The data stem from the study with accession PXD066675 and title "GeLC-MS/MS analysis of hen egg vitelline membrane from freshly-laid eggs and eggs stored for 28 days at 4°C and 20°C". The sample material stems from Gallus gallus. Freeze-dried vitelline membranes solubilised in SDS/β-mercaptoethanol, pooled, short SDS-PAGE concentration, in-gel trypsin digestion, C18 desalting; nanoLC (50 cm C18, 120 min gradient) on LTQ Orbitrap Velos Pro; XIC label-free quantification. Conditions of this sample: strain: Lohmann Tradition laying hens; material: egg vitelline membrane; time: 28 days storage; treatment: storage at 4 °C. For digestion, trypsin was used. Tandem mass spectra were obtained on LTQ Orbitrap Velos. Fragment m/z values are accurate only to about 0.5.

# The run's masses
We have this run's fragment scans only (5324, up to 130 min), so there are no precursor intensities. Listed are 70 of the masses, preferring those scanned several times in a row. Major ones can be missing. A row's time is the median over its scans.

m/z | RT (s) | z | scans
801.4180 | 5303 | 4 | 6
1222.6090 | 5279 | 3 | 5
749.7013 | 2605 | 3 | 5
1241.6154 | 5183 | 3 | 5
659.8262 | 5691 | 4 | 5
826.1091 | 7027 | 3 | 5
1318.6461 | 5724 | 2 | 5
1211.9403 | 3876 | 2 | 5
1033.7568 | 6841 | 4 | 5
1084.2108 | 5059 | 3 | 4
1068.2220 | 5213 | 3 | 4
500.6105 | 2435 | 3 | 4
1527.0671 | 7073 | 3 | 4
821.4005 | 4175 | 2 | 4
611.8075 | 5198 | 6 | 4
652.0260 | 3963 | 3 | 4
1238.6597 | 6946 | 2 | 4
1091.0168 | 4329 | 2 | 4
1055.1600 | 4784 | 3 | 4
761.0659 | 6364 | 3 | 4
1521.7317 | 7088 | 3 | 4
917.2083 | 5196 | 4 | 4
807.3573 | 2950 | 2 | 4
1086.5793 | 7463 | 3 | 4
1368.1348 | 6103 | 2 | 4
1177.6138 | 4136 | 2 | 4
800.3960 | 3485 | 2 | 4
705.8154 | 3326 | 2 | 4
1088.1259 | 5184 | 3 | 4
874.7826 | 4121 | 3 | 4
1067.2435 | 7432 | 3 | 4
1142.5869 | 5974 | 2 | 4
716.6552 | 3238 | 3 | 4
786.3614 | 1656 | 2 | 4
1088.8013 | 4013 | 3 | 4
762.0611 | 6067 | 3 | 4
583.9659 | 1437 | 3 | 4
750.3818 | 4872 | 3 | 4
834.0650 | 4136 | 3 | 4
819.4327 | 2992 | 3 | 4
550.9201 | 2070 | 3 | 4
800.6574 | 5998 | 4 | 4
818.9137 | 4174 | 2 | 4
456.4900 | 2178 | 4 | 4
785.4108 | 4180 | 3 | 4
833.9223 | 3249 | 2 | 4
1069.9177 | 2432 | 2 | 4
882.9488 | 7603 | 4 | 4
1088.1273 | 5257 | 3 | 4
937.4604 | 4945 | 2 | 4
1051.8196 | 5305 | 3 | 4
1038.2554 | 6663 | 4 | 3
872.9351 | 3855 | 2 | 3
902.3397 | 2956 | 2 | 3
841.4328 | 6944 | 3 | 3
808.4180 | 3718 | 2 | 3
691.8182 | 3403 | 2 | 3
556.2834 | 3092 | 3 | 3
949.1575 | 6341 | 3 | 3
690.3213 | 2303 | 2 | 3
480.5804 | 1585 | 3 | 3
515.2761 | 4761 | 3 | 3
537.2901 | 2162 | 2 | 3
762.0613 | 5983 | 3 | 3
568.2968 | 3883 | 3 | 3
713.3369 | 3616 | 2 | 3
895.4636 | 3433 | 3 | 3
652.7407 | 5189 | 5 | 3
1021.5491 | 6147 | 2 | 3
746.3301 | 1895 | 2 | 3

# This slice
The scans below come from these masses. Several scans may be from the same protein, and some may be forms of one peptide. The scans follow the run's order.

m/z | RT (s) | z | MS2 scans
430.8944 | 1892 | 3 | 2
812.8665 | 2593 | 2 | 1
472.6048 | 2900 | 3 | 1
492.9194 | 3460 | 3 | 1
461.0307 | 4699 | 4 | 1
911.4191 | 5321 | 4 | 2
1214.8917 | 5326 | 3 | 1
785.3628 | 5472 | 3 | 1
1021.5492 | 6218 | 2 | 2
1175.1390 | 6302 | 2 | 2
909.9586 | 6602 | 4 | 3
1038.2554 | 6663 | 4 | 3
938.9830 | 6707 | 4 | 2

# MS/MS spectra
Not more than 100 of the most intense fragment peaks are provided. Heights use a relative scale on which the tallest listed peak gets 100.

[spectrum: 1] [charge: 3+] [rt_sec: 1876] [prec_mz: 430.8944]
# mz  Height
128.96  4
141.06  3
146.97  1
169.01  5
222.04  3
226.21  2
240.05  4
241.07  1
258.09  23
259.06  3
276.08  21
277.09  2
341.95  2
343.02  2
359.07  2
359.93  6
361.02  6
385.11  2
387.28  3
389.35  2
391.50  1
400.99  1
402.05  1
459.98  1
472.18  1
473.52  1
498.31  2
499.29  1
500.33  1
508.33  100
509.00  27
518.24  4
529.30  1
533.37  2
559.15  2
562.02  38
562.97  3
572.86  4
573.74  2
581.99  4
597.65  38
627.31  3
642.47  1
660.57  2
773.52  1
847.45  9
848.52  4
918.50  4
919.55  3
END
Candidates, best first:
  PAGYEILRDEK	almost certain
Source protein: Zona pellucida glycoprotein 1 (ZP1, A0A8V0Z7G6)
Identified fragments: 128.96 -> y1-H2O+ | 141.06 -> a2+ | 169.01 -> b2+ | 258.09 -> y2-H2O+ | 276.08 -> y2+ | 387.28 -> y6++ | 508.33 -> b9++ | 518.24 -> b5+ | 533.37 -> y8++ | 562.02 -> y9++ | 572.86 -> b10++ | 597.65 -> y10++

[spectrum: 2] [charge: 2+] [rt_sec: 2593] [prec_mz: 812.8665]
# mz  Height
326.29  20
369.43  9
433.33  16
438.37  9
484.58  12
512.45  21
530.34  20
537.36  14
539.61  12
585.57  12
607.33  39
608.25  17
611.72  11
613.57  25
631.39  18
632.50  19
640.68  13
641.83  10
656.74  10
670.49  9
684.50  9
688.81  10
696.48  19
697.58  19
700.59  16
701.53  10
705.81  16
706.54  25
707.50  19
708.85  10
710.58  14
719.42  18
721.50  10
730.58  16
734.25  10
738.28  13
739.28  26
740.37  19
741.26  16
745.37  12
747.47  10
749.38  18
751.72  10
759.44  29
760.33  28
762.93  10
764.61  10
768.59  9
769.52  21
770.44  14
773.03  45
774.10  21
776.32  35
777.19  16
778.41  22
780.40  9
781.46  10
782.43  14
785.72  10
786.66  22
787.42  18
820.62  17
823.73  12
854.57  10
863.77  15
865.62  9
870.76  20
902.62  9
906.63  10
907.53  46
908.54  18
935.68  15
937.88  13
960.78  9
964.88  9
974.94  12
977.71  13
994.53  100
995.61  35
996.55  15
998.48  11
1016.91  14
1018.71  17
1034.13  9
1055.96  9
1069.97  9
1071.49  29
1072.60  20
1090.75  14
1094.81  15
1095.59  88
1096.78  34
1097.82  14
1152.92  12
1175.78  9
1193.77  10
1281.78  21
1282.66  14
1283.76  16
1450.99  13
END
Candidates, best first:
  LTEWTNSNVM(ox)EER	almost certain
Source protein: a variant or close relative of Ovalbumin (SERPINB14, P01012)
Identified fragments: 326.29 -> b3-H2O+ | 433.33 -> y3+ | 512.45 -> b4-H2O+ | 530.34 -> b4+ | 631.39 -> b5+ | 745.37 -> b6+ | 776.32 -> y6-NH3+ | 777.19 -> y6-NH3+ 13C | 994.53 -> y8+ | 995.61 -> y8+ 13C | 1095.59 -> y9+ | 1096.78 -> y9+ 13C | 1281.78 -> y10+ | 1282.66 -> y10+ 13C

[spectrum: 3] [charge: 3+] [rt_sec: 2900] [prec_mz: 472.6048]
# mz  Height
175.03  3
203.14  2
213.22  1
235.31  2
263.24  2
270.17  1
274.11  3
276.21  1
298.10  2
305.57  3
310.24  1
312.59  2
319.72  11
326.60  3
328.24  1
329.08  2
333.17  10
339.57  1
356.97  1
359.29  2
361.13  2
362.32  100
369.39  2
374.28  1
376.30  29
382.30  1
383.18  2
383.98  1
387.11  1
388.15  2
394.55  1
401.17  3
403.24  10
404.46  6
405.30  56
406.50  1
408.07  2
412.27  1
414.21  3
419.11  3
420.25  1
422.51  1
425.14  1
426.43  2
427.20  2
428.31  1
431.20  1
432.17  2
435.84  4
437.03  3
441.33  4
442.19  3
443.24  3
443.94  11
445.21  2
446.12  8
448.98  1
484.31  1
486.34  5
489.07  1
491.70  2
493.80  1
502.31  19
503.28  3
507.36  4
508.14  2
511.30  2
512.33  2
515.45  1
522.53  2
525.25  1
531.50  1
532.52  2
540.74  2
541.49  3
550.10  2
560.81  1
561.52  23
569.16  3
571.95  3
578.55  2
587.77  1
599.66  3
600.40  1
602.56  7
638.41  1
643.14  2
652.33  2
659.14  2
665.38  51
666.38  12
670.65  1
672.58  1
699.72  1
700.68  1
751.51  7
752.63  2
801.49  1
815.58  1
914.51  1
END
Candidates, best first:
  VLRD(cam)PIYVEVR	more likely than not
Source protein: Zona pellucida glycoprotein 1 (ZP1, A0A8V0Z7G6), if the peptide is right
Identified fragments: 175.03 -> y1+ | 274.11 -> y2+ | 319.72 -> b5++ | 333.17 -> y5++ | 369.39 -> b3+ | 376.30 -> b6++ | 403.24 -> y3+ | 502.31 -> y4+ | 503.28 -> y4+ 13C | 507.36 -> b8++ | 541.49 -> b4+ | 571.95 -> b9++ | 602.56 -> y9++ | 659.14 -> y10++ | 665.38 -> y5+ | 666.38 -> y5+ 13C | 751.51 -> b6+ | 752.63 -> b6+ 13C

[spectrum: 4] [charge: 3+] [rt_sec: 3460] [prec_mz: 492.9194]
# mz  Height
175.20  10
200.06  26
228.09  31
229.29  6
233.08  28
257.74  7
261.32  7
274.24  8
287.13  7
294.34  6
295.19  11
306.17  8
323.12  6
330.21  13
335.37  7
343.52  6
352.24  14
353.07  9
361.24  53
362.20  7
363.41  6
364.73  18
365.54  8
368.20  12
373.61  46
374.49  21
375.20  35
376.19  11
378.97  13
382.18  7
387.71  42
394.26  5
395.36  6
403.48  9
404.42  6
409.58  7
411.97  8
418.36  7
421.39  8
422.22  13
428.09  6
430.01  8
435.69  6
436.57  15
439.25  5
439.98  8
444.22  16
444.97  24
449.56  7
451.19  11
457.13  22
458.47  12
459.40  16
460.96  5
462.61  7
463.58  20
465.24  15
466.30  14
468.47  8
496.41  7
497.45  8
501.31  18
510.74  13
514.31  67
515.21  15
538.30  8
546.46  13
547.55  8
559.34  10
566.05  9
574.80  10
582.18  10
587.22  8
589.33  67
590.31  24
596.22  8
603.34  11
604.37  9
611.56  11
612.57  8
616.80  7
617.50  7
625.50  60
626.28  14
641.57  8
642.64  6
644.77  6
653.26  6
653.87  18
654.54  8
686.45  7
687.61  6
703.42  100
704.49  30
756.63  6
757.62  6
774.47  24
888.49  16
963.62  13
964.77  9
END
Candidates, best first:
  (cam)-GLSAQPYNLDSVR	about even
Source protein: Zona pellucida glycoprotein 1 (ZP1, A0A8V0Z7G6), if the peptide is right
Identified fragments: 175.20 -> y1+ | 228.09 -> b2+ | 274.24 -> y2+ | 287.13 -> a3+ | 295.19 -> y5++ | 306.17 -> b6++ | 352.24 -> y6++ | 361.24 -> y3+ | 362.20 -> y3+ 13C | 368.20 -> b4-H2O+ | 387.71 -> b7++ | 444.97 -> b8++ | 501.31 -> b9++ | 514.31 -> b5+ | 515.21 -> b5+ 13C | 546.46 -> y9++ | 582.18 -> y10++ | 589.33 -> y5+ | 590.31 -> y5+ 13C | 625.50 -> y11++ | 703.42 -> y6+ | 704.49 -> y6+ 13C | 774.47 -> b7+ | 888.49 -> b8+ | 963.62 -> y8+ | 964.77 -> y8+ 13C

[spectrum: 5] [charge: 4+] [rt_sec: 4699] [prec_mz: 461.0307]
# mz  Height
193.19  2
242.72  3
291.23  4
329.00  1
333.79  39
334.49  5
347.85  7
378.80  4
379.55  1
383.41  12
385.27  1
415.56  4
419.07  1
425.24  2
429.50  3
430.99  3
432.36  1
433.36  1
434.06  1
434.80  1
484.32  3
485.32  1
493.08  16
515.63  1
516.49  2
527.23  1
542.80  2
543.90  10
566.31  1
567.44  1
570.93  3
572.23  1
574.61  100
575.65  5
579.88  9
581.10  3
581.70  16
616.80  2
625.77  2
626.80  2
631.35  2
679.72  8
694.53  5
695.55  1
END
Candidates, best first:
  VLRDPIYVEVRLLQK	almost certain
Source protein: Zona pellucida glycoprotein 1 (ZP1, A0A8V0Z7G6)
Identified fragments: 242.72 -> b4++ | 291.23 -> b5++ | 347.85 -> b6++ | 378.80 -> y6++ | 383.41 -> y9+++ | 429.50 -> b7++ | 493.08 -> y8++ | 574.61 -> y9++ | 581.70 -> y14+++ | 679.72 -> y11++ | 694.53 -> b6+ | 695.55 -> b6+ 13C

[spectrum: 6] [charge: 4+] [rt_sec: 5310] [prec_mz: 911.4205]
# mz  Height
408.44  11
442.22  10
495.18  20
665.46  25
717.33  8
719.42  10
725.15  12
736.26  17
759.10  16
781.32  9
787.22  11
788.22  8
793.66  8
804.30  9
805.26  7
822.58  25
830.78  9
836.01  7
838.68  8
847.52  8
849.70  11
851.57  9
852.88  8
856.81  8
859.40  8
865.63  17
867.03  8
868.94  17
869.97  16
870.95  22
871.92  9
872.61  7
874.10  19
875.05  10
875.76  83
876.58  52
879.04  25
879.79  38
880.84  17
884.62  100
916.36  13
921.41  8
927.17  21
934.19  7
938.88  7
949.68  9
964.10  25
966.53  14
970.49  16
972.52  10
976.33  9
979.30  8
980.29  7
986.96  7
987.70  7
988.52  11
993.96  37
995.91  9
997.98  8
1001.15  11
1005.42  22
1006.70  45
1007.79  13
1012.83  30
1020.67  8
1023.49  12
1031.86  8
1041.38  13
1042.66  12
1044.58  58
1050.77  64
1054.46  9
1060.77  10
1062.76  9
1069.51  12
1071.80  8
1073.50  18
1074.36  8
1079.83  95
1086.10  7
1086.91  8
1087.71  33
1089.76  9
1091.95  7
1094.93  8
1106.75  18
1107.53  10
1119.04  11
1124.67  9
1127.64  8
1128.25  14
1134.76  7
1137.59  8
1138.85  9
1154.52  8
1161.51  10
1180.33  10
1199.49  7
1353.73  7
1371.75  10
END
Candidates, best first:
  ALSAPHGAHFGQGSDPIWLDDVSC(cam)TGTEAGLSTC(cam)K	highly likely
Source protein: Soluble scavenger receptor cysteine-rich domain-containing protein SSC5D (CD163L, A0A8V0XR98)
Identified fragments: 495.18 -> y4+ | 665.46 -> y6+ | 717.33 -> b15++ | 736.26 -> y7+ | 793.66 -> y15++ | 822.58 -> b17++ | 865.63 -> y8+ | 966.53 -> y9+ | 1023.49 -> y10+ | 1086.91 -> b21++ | 1124.67 -> y11+ or y32+++ | 1180.33 -> b23++ | 1353.73 -> y13-H2O+ | 1371.75 -> y13+

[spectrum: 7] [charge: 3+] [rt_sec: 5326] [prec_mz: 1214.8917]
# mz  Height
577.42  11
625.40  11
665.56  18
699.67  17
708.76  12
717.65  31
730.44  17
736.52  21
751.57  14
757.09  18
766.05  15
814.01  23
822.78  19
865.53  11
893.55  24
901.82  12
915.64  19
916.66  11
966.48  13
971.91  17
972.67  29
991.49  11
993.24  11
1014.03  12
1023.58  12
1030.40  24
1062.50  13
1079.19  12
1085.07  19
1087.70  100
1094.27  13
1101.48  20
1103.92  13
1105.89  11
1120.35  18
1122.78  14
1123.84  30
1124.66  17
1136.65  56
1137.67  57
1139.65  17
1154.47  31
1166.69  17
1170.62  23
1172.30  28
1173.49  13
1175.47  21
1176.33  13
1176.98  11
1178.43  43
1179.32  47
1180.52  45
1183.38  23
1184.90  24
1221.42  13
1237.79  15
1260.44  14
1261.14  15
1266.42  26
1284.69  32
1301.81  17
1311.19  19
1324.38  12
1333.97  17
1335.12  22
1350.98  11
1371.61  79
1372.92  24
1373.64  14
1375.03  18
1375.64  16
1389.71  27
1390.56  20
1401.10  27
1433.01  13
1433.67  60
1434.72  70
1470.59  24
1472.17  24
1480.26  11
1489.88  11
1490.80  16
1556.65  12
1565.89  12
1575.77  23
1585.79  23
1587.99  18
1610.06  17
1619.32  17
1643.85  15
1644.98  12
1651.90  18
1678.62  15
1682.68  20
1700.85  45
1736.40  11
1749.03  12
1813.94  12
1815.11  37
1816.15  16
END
The same neutral mass as scan 6, at another charge and at about the same time. Shared peaks include that scan's b15++, y7+, y8+, y9+, y10+ and y13+.
Candidates, best first:
  ALSAPHGAHFGQGSDPIWLDDVSC(cam)TGTEAGLSTC(cam)K	almost certain
Source protein: Soluble scavenger receptor cysteine-rich domain-containing protein SSC5D (CD163L, A0A8V0XR98)
Identified fragments: 577.42 -> b6+ | 717.65 -> b15++ | 736.52 -> y7+ | 766.05 -> b16++ | 865.53 -> y8+ | 915.64 -> b18++ | 966.48 -> y9+ | 971.91 -> b19++ | 1023.58 -> y10+ | 1105.89 -> y20++ | 1136.65 -> b22++ | 1260.44 -> b24++ | 1284.69 -> y12+ | 1371.61 -> y13+ | 1389.71 -> b27++ | 1401.10 -> y26++ | 1433.67 -> b15+ | 1470.59 -> y14+ | 1489.88 -> b29++ | 1585.79 -> y15+ | 1643.85 -> b17+ | 1644.98 -> b17+ 13C | 1682.68 -> y16-H2O+ | 1700.85 -> y16+ | 1749.03 -> b34++ | 1813.94 -> y17+

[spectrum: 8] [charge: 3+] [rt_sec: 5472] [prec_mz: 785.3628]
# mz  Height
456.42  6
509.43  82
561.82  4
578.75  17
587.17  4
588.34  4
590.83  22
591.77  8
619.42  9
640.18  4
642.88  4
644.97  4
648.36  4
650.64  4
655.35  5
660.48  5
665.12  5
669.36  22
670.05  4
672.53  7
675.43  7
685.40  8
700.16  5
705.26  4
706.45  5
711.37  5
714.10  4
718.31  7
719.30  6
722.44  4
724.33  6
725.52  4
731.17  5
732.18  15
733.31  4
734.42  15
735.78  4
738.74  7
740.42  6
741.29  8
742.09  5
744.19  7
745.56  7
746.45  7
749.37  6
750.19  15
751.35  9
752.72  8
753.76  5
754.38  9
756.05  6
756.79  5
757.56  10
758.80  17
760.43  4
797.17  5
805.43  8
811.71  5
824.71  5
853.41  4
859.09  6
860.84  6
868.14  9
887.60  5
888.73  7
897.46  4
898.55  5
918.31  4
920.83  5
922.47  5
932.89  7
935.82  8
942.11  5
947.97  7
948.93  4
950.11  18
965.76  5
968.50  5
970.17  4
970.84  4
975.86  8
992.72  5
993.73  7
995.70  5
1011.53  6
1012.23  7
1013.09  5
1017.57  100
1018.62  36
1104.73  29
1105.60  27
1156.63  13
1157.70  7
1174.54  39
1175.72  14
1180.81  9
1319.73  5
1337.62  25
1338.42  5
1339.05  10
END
Candidates, best first:
  IATD(cam)ESYSSYYPDADYPLVK	less likely
  (cam)-IATDESYSSYYPDADYPLVK	less likely
  IATDE(cam)SYSSYYPDADYPLVK	less likely
Source protein: Zona pellucida glycoprotein 1 (ZP1, A0A8V0Z7G6), if the peptide is right
Identified fragments, taking the likeliest candidate: 456.42 -> y4+ | 509.43 -> y9++ | 578.75 -> b10-H2O++ | 590.83 -> y10++ | 619.42 -> y5+ | 669.36 -> b11++ | 734.42 -> y6+ | 805.43 -> y7+ | 950.11 -> b16++ | 1011.53 -> b9+ | 1017.57 -> y9+ | 1018.62 -> y9+ 13C | 1104.73 -> b19++ | 1174.54 -> b10+ | 1175.72 -> b10+ 13C | 1337.62 -> b11+ | 1338.42 -> b11+ 13C

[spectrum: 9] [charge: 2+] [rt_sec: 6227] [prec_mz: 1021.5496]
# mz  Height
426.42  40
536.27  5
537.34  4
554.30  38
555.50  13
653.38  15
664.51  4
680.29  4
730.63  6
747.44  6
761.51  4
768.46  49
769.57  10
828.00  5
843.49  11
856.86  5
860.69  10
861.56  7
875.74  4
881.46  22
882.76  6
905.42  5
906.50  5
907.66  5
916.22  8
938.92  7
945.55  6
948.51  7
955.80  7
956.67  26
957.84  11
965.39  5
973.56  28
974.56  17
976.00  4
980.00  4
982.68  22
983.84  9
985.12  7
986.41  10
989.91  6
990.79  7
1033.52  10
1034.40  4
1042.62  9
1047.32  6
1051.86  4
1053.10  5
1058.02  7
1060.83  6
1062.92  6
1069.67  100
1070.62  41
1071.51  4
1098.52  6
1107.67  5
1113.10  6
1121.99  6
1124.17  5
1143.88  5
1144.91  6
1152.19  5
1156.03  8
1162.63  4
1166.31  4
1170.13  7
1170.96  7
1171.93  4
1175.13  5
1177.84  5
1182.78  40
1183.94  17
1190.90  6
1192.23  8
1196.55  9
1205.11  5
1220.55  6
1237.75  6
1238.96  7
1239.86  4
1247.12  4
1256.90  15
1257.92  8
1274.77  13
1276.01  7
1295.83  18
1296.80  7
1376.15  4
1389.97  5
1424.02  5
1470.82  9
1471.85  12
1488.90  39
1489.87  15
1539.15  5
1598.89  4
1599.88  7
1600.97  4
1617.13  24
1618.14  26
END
Candidates, best first:
  LVYENQLISTIDVQPGPR	almost certain
Source protein: Zona pellucida glycoprotein 1 (ZP1, A0A8V0Z7G6)
Identified fragments: 426.42 -> y4+ | 554.30 -> y5+ | 555.50 -> y5+ 13C | 653.38 -> y6+ | 747.44 -> b6+ | 768.46 -> y7+ | 769.57 -> y7+ 13C | 843.49 -> b7-NH3+ | 860.69 -> b7+ | 861.56 -> b7+ 13C | 881.46 -> y8+ | 945.55 -> a8+ | 956.67 -> b8-NH3+ | 957.84 -> b8-NH3+ 13C | 973.56 -> b8+ | 974.56 -> b8+ 13C | 982.68 -> y9+ | 983.84 -> y9+ 13C | 1042.62 -> b9-H2O+ | 1060.83 -> b9+ | 1069.67 -> y10+ | 1070.62 -> y10+ 13C | 1182.78 -> y11+ | 1183.94 -> y11+ 13C | 1256.90 -> b11-H2O+ | 1257.92 -> b11-H2O+ 13C | 1274.77 -> b11+ | 1295.83 -> y12+ | 1296.80 -> y12+ 13C | 1389.97 -> b12+ | 1424.02 -> y13+ | 1470.82 -> b13-H2O+ | 1471.85 -> b13-NH3+ | 1488.90 -> b13+ | 1489.87 -> b13+ 13C | 1598.89 -> b14-H2O+ | 1599.88 -> b14-NH3+ | 1600.97 -> b14-NH3+ 13C | 1617.13 -> b14+ | 1618.14 -> b14+ 13C

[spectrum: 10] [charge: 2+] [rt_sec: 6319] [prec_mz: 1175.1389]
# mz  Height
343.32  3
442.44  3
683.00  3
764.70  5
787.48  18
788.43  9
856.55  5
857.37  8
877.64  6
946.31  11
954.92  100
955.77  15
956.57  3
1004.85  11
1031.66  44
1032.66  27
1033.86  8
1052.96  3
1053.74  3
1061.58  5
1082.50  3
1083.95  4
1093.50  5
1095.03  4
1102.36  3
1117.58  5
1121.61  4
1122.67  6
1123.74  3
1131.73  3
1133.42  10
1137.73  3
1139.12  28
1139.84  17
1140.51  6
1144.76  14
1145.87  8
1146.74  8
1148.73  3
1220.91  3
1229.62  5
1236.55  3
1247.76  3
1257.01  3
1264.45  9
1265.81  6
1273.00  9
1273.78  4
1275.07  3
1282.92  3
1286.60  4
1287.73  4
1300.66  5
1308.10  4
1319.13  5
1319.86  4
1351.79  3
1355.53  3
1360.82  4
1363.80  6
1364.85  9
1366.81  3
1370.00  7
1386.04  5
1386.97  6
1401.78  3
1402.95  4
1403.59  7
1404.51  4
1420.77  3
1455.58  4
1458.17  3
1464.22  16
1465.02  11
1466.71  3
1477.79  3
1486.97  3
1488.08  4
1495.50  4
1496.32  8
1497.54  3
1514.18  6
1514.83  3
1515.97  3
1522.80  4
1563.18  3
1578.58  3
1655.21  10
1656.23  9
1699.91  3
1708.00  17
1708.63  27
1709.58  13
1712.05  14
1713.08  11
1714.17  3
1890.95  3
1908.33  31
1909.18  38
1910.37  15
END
Candidates, best first:
  TQLVPVGPATLQLPFPSHYQR	almost certain
Source protein: Zona pellucida glycoprotein 1 (ZP1, A0A8V0Z7G6)
Identified fragments: 343.32 -> b3+ | 442.44 -> b4+ | 764.70 -> a8+ | 787.48 -> y6+ | 788.43 -> y6+ 13C | 856.55 -> y15++ | 954.92 -> y17++ | 1031.66 -> y8+ | 1032.66 -> y8+ 13C | 1144.76 -> y9+ | 1145.87 -> y9+ 13C | 1486.97 -> y12+ | 1563.18 -> b15+ | 1712.05 -> y15+ | 1713.08 -> y15+ 13C | 1908.33 -> y17+ | 1909.18 -> y17+ 13C

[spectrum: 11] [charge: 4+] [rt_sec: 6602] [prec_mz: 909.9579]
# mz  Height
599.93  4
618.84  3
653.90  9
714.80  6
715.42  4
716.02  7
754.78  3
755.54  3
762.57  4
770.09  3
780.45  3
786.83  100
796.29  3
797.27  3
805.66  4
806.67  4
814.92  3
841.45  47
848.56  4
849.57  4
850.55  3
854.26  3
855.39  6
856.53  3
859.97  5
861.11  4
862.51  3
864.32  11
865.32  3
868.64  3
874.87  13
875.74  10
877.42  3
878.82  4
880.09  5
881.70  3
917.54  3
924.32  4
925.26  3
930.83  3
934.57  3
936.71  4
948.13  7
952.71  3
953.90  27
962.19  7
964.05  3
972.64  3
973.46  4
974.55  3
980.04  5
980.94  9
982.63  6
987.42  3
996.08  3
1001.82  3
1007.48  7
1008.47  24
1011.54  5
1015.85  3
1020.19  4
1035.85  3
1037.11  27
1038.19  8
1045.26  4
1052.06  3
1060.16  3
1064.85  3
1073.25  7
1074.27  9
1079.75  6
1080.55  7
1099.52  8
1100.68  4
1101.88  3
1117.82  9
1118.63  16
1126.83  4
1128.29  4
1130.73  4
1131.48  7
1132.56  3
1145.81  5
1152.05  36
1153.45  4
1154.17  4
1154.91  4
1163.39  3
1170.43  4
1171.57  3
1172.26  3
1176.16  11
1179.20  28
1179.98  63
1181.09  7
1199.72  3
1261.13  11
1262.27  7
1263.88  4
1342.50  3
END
Candidates, best first:
  IATDESYSSYYPDADYPLVKVLRDPIYVEVR	almost certain
Source protein: Zona pellucida glycoprotein 1 (ZP1, A0A8V0Z7G6)
Identified fragments: 653.90 -> y16+++ | 786.83 -> y20+++ | 953.90 -> b25+++ | 1152.05 -> y29+++ | 1179.20 -> y20++ | 1261.13 -> y21++

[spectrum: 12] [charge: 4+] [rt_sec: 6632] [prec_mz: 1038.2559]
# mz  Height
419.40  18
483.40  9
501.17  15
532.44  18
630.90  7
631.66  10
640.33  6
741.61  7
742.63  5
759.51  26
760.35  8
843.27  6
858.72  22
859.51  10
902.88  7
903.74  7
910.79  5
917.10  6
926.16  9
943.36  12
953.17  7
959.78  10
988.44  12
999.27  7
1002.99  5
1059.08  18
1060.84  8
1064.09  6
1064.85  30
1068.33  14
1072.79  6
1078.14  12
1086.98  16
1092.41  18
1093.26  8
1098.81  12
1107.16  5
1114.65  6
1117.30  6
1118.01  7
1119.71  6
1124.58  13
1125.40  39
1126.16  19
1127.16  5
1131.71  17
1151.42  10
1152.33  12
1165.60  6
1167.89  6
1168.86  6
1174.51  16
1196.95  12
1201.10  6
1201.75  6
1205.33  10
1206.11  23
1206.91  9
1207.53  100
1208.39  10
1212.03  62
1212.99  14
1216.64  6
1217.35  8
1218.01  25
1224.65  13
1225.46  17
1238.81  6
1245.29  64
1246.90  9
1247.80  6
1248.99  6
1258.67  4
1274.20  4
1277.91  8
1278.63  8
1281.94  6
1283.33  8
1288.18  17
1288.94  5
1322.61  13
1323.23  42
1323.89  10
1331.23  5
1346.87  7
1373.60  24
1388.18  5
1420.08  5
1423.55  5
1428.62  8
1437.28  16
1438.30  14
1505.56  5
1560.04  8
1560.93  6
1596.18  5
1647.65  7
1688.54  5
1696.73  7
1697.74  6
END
Candidates, best first:
  LASTQPGC(cam)QPTQTTDAFVLFHFPVTQC(cam)GTTVQVIEDR	almost certain
Source protein: Zona pellucida glycoprotein 1 (ZP1, A0A8V0Z7G6)
Identified fragments: 419.40 -> y3+ | 483.40 -> b5-H2O+ | 532.44 -> y4+ | 631.66 -> y5+ | 741.61 -> y6-H2O+ | 759.51 -> y6+ | 760.35 -> y6+ 13C | 858.72 -> y7+ | 959.78 -> y8+ | 1060.84 -> y9+ | 1151.42 -> b21++ | 1224.65 -> b22++ | 1277.91 -> y11+ | 1373.60 -> b25++ | 1437.28 -> b26++ | 1505.56 -> y26++ | 1696.73 -> b31++

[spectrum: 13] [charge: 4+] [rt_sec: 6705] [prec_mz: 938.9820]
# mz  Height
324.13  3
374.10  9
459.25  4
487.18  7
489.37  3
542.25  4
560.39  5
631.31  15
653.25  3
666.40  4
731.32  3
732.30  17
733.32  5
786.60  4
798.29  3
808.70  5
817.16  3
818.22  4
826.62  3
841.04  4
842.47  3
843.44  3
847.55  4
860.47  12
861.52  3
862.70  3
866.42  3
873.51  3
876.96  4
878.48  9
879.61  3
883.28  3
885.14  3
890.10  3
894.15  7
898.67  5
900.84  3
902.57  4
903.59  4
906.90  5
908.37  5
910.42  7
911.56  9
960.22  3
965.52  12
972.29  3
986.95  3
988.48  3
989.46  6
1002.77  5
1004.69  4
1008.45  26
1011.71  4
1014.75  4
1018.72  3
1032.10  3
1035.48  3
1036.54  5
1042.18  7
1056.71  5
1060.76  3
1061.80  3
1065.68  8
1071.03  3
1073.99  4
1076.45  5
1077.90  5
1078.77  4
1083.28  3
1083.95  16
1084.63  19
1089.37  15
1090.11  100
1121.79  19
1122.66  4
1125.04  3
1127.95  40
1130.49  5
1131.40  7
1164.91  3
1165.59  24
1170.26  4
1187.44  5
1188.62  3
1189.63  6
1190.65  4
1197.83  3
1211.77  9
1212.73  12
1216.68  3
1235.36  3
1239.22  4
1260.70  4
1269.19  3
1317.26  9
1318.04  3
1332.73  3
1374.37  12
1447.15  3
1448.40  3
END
Candidates, best first:
  YPILPEYLQC(cam)VKELYRGGLEPINFQTAADQAR	almost certain
Source protein: Ovalbumin (SERPINB14, P01012)
Identified fragments: 374.10 -> y3+ or b3+ | 487.18 -> b4+ | 542.25 -> y5-H2O+ | 631.31 -> y6+ | 732.30 -> y7+ | 733.32 -> y7+ 13C | 860.47 -> y8+ | 861.52 -> y8+ 13C | 878.48 -> b22+++ | 965.52 -> b24+++ | 1125.04 -> y20++ | 1211.77 -> b20++

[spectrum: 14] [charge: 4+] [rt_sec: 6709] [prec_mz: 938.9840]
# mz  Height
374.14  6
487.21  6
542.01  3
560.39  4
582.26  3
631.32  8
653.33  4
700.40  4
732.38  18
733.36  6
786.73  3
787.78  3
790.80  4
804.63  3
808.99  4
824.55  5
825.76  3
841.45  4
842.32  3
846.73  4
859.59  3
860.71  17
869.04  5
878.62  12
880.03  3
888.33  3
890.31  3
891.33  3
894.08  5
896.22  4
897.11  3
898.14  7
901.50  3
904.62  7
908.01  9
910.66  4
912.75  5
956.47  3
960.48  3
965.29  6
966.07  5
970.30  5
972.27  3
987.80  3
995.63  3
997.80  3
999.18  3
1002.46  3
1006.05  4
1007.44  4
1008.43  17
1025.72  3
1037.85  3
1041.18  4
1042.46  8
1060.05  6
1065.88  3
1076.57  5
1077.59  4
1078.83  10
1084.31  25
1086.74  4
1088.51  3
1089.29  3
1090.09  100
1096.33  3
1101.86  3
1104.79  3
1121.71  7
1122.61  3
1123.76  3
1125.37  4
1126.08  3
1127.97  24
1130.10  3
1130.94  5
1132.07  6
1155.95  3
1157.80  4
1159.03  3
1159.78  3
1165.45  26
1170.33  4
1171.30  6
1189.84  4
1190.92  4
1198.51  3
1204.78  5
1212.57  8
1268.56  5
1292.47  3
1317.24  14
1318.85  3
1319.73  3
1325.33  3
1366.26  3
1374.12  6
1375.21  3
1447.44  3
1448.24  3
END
The same precursor as scan 13 and at about the same time. The peaks in common include that scan's b4+, b22+++, y6+, y7+ and y8+.
Candidates, best first:
  YPILPEYLQC(cam)VKELYRGGLEPINFQTAADQAR	highly likely
Source protein: Ovalbumin (SERPINB14, P01012)
Identified fragments: 487.21 -> b4+ | 560.39 -> y5+ | 631.32 -> y6+ | 732.38 -> y7+ | 733.36 -> y7+ 13C | 860.71 -> y8+ | 878.62 -> b22+++ | 1007.44 -> y9+

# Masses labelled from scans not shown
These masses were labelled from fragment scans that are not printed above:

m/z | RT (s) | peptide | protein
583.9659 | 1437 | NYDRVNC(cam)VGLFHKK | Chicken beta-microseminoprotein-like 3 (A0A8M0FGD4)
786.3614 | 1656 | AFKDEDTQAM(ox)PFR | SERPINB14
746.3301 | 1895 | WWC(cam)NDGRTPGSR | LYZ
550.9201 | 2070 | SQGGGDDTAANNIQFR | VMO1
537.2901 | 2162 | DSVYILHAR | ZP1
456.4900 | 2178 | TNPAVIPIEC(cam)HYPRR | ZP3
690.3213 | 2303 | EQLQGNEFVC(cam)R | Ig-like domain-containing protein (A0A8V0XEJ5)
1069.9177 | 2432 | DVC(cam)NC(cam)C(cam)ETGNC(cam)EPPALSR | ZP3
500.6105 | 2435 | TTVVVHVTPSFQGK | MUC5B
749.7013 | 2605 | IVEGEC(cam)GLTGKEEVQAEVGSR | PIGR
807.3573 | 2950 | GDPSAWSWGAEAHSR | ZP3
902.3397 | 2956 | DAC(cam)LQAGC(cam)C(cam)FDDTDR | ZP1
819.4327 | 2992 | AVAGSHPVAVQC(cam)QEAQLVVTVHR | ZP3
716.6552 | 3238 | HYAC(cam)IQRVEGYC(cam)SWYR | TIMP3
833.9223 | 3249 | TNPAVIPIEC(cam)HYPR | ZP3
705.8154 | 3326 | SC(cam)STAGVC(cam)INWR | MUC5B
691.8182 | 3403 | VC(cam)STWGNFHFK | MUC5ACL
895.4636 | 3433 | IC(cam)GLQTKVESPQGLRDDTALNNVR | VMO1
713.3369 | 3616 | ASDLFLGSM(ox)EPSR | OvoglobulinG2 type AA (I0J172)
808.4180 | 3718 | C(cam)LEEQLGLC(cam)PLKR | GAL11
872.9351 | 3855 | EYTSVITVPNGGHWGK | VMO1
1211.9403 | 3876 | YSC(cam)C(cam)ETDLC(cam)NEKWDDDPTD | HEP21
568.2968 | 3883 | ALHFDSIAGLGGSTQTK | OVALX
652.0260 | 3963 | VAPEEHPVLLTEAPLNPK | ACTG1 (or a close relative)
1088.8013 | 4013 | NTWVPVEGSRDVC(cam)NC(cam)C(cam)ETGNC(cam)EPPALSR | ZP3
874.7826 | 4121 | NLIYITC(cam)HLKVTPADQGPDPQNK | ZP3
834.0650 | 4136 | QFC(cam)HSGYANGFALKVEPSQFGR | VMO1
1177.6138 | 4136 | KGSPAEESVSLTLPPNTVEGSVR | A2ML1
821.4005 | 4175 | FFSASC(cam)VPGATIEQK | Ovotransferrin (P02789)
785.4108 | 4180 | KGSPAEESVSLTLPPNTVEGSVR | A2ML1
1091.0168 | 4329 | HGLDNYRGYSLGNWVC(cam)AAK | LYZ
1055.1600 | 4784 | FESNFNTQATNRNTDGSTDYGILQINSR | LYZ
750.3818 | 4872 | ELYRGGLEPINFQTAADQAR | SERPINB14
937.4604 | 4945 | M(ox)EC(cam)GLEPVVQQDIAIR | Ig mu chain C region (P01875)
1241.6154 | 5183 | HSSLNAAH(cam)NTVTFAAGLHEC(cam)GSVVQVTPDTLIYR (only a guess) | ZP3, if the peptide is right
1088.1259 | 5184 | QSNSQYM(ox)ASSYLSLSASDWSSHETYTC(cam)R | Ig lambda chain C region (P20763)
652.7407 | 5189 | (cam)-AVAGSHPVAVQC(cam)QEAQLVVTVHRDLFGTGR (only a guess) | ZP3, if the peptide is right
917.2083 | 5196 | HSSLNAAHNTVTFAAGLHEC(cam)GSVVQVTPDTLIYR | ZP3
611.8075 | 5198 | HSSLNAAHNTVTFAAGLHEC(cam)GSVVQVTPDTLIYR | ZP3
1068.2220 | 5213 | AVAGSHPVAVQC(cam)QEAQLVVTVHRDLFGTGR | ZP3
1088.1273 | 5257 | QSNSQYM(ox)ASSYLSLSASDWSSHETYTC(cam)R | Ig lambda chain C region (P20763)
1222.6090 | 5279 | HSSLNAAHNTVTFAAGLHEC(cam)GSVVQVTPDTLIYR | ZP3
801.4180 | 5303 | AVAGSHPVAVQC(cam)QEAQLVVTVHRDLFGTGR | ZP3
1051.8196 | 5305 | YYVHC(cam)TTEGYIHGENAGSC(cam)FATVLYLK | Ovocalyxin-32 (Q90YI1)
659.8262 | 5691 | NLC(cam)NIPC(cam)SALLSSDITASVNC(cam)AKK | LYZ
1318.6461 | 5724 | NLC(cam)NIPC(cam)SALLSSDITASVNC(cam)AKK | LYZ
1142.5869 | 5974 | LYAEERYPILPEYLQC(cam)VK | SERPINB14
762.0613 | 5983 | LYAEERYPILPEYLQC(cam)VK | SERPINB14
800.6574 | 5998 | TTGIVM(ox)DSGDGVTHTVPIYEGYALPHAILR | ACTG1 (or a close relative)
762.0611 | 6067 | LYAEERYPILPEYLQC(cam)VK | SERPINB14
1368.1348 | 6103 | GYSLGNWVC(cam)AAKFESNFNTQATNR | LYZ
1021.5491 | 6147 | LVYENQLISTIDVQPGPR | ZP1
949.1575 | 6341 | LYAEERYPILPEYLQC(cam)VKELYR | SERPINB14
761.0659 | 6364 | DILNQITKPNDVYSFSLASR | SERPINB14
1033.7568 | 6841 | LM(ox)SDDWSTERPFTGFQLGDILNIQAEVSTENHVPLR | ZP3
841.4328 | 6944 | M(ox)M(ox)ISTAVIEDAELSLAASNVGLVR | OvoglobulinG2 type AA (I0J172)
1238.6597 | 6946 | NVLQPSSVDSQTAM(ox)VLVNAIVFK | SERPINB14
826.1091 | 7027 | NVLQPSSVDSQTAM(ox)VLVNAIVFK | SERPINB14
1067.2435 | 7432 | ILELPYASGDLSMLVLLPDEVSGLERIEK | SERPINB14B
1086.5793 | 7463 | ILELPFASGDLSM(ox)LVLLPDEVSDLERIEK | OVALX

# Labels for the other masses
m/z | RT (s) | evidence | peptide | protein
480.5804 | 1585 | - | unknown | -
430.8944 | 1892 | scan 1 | PAGYEILRDEK | ZP1
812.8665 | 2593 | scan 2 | LTEWTNSNVM(ox)EER | a variant or close relative of SERPINB14
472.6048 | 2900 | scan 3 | VLRD(cam)PIYVEVR (uncertain) | ZP1, if the peptide is right
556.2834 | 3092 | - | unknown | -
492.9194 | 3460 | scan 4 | (cam)-GLSAQPYNLDSVR (uncertain) | ZP1, if the peptide is right
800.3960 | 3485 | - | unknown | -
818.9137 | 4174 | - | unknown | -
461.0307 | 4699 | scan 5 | VLRDPIYVEVRLLQK | ZP1
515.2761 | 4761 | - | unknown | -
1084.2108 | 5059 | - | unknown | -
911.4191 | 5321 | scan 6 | ALSAPHGAHFGQGSDPIWLDDVSC(cam)TGTEAGLSTC(cam)K | CD163L
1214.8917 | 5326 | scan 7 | ALSAPHGAHFGQGSDPIWLDDVSC(cam)TGTEAGLSTC(cam)K | CD163L
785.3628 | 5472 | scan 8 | IATD(cam)ESYSSYYPDADYPLVK (only a guess) | ZP1, if the peptide is right
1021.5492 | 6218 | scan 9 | LVYENQLISTIDVQPGPR | ZP1
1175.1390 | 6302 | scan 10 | TQLVPVGPATLQLPFPSHYQR | ZP1
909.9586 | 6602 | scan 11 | IATDESYSSYYPDADYPLVKVLRDPIYVEVR | ZP1
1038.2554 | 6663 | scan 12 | LASTQPGC(cam)QPTQTTDAFVLFHFPVTQC(cam)GTTVQVIEDR | ZP1
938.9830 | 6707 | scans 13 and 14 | YPILPEYLQC(cam)VKELYRGGLEPINFQTAADQAR | SERPINB14
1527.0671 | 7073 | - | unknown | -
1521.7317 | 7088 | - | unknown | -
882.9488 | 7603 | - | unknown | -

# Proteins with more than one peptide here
- Scans 1, 5, 9, 10, 11 and 12: 6 peptides of Zona pellucida glycoprotein 1 (ZP1, A0A8V0Z7G6). These scans cover residues 170-180, 718-772, 822-856 and 898-918 of its 1100 residues. Scans 3, 4 and 8 may belong here too.
- Scans 2, 13 and 14: 2 peptides of Ovalbumin (SERPINB14, P01012) or of its close relatives.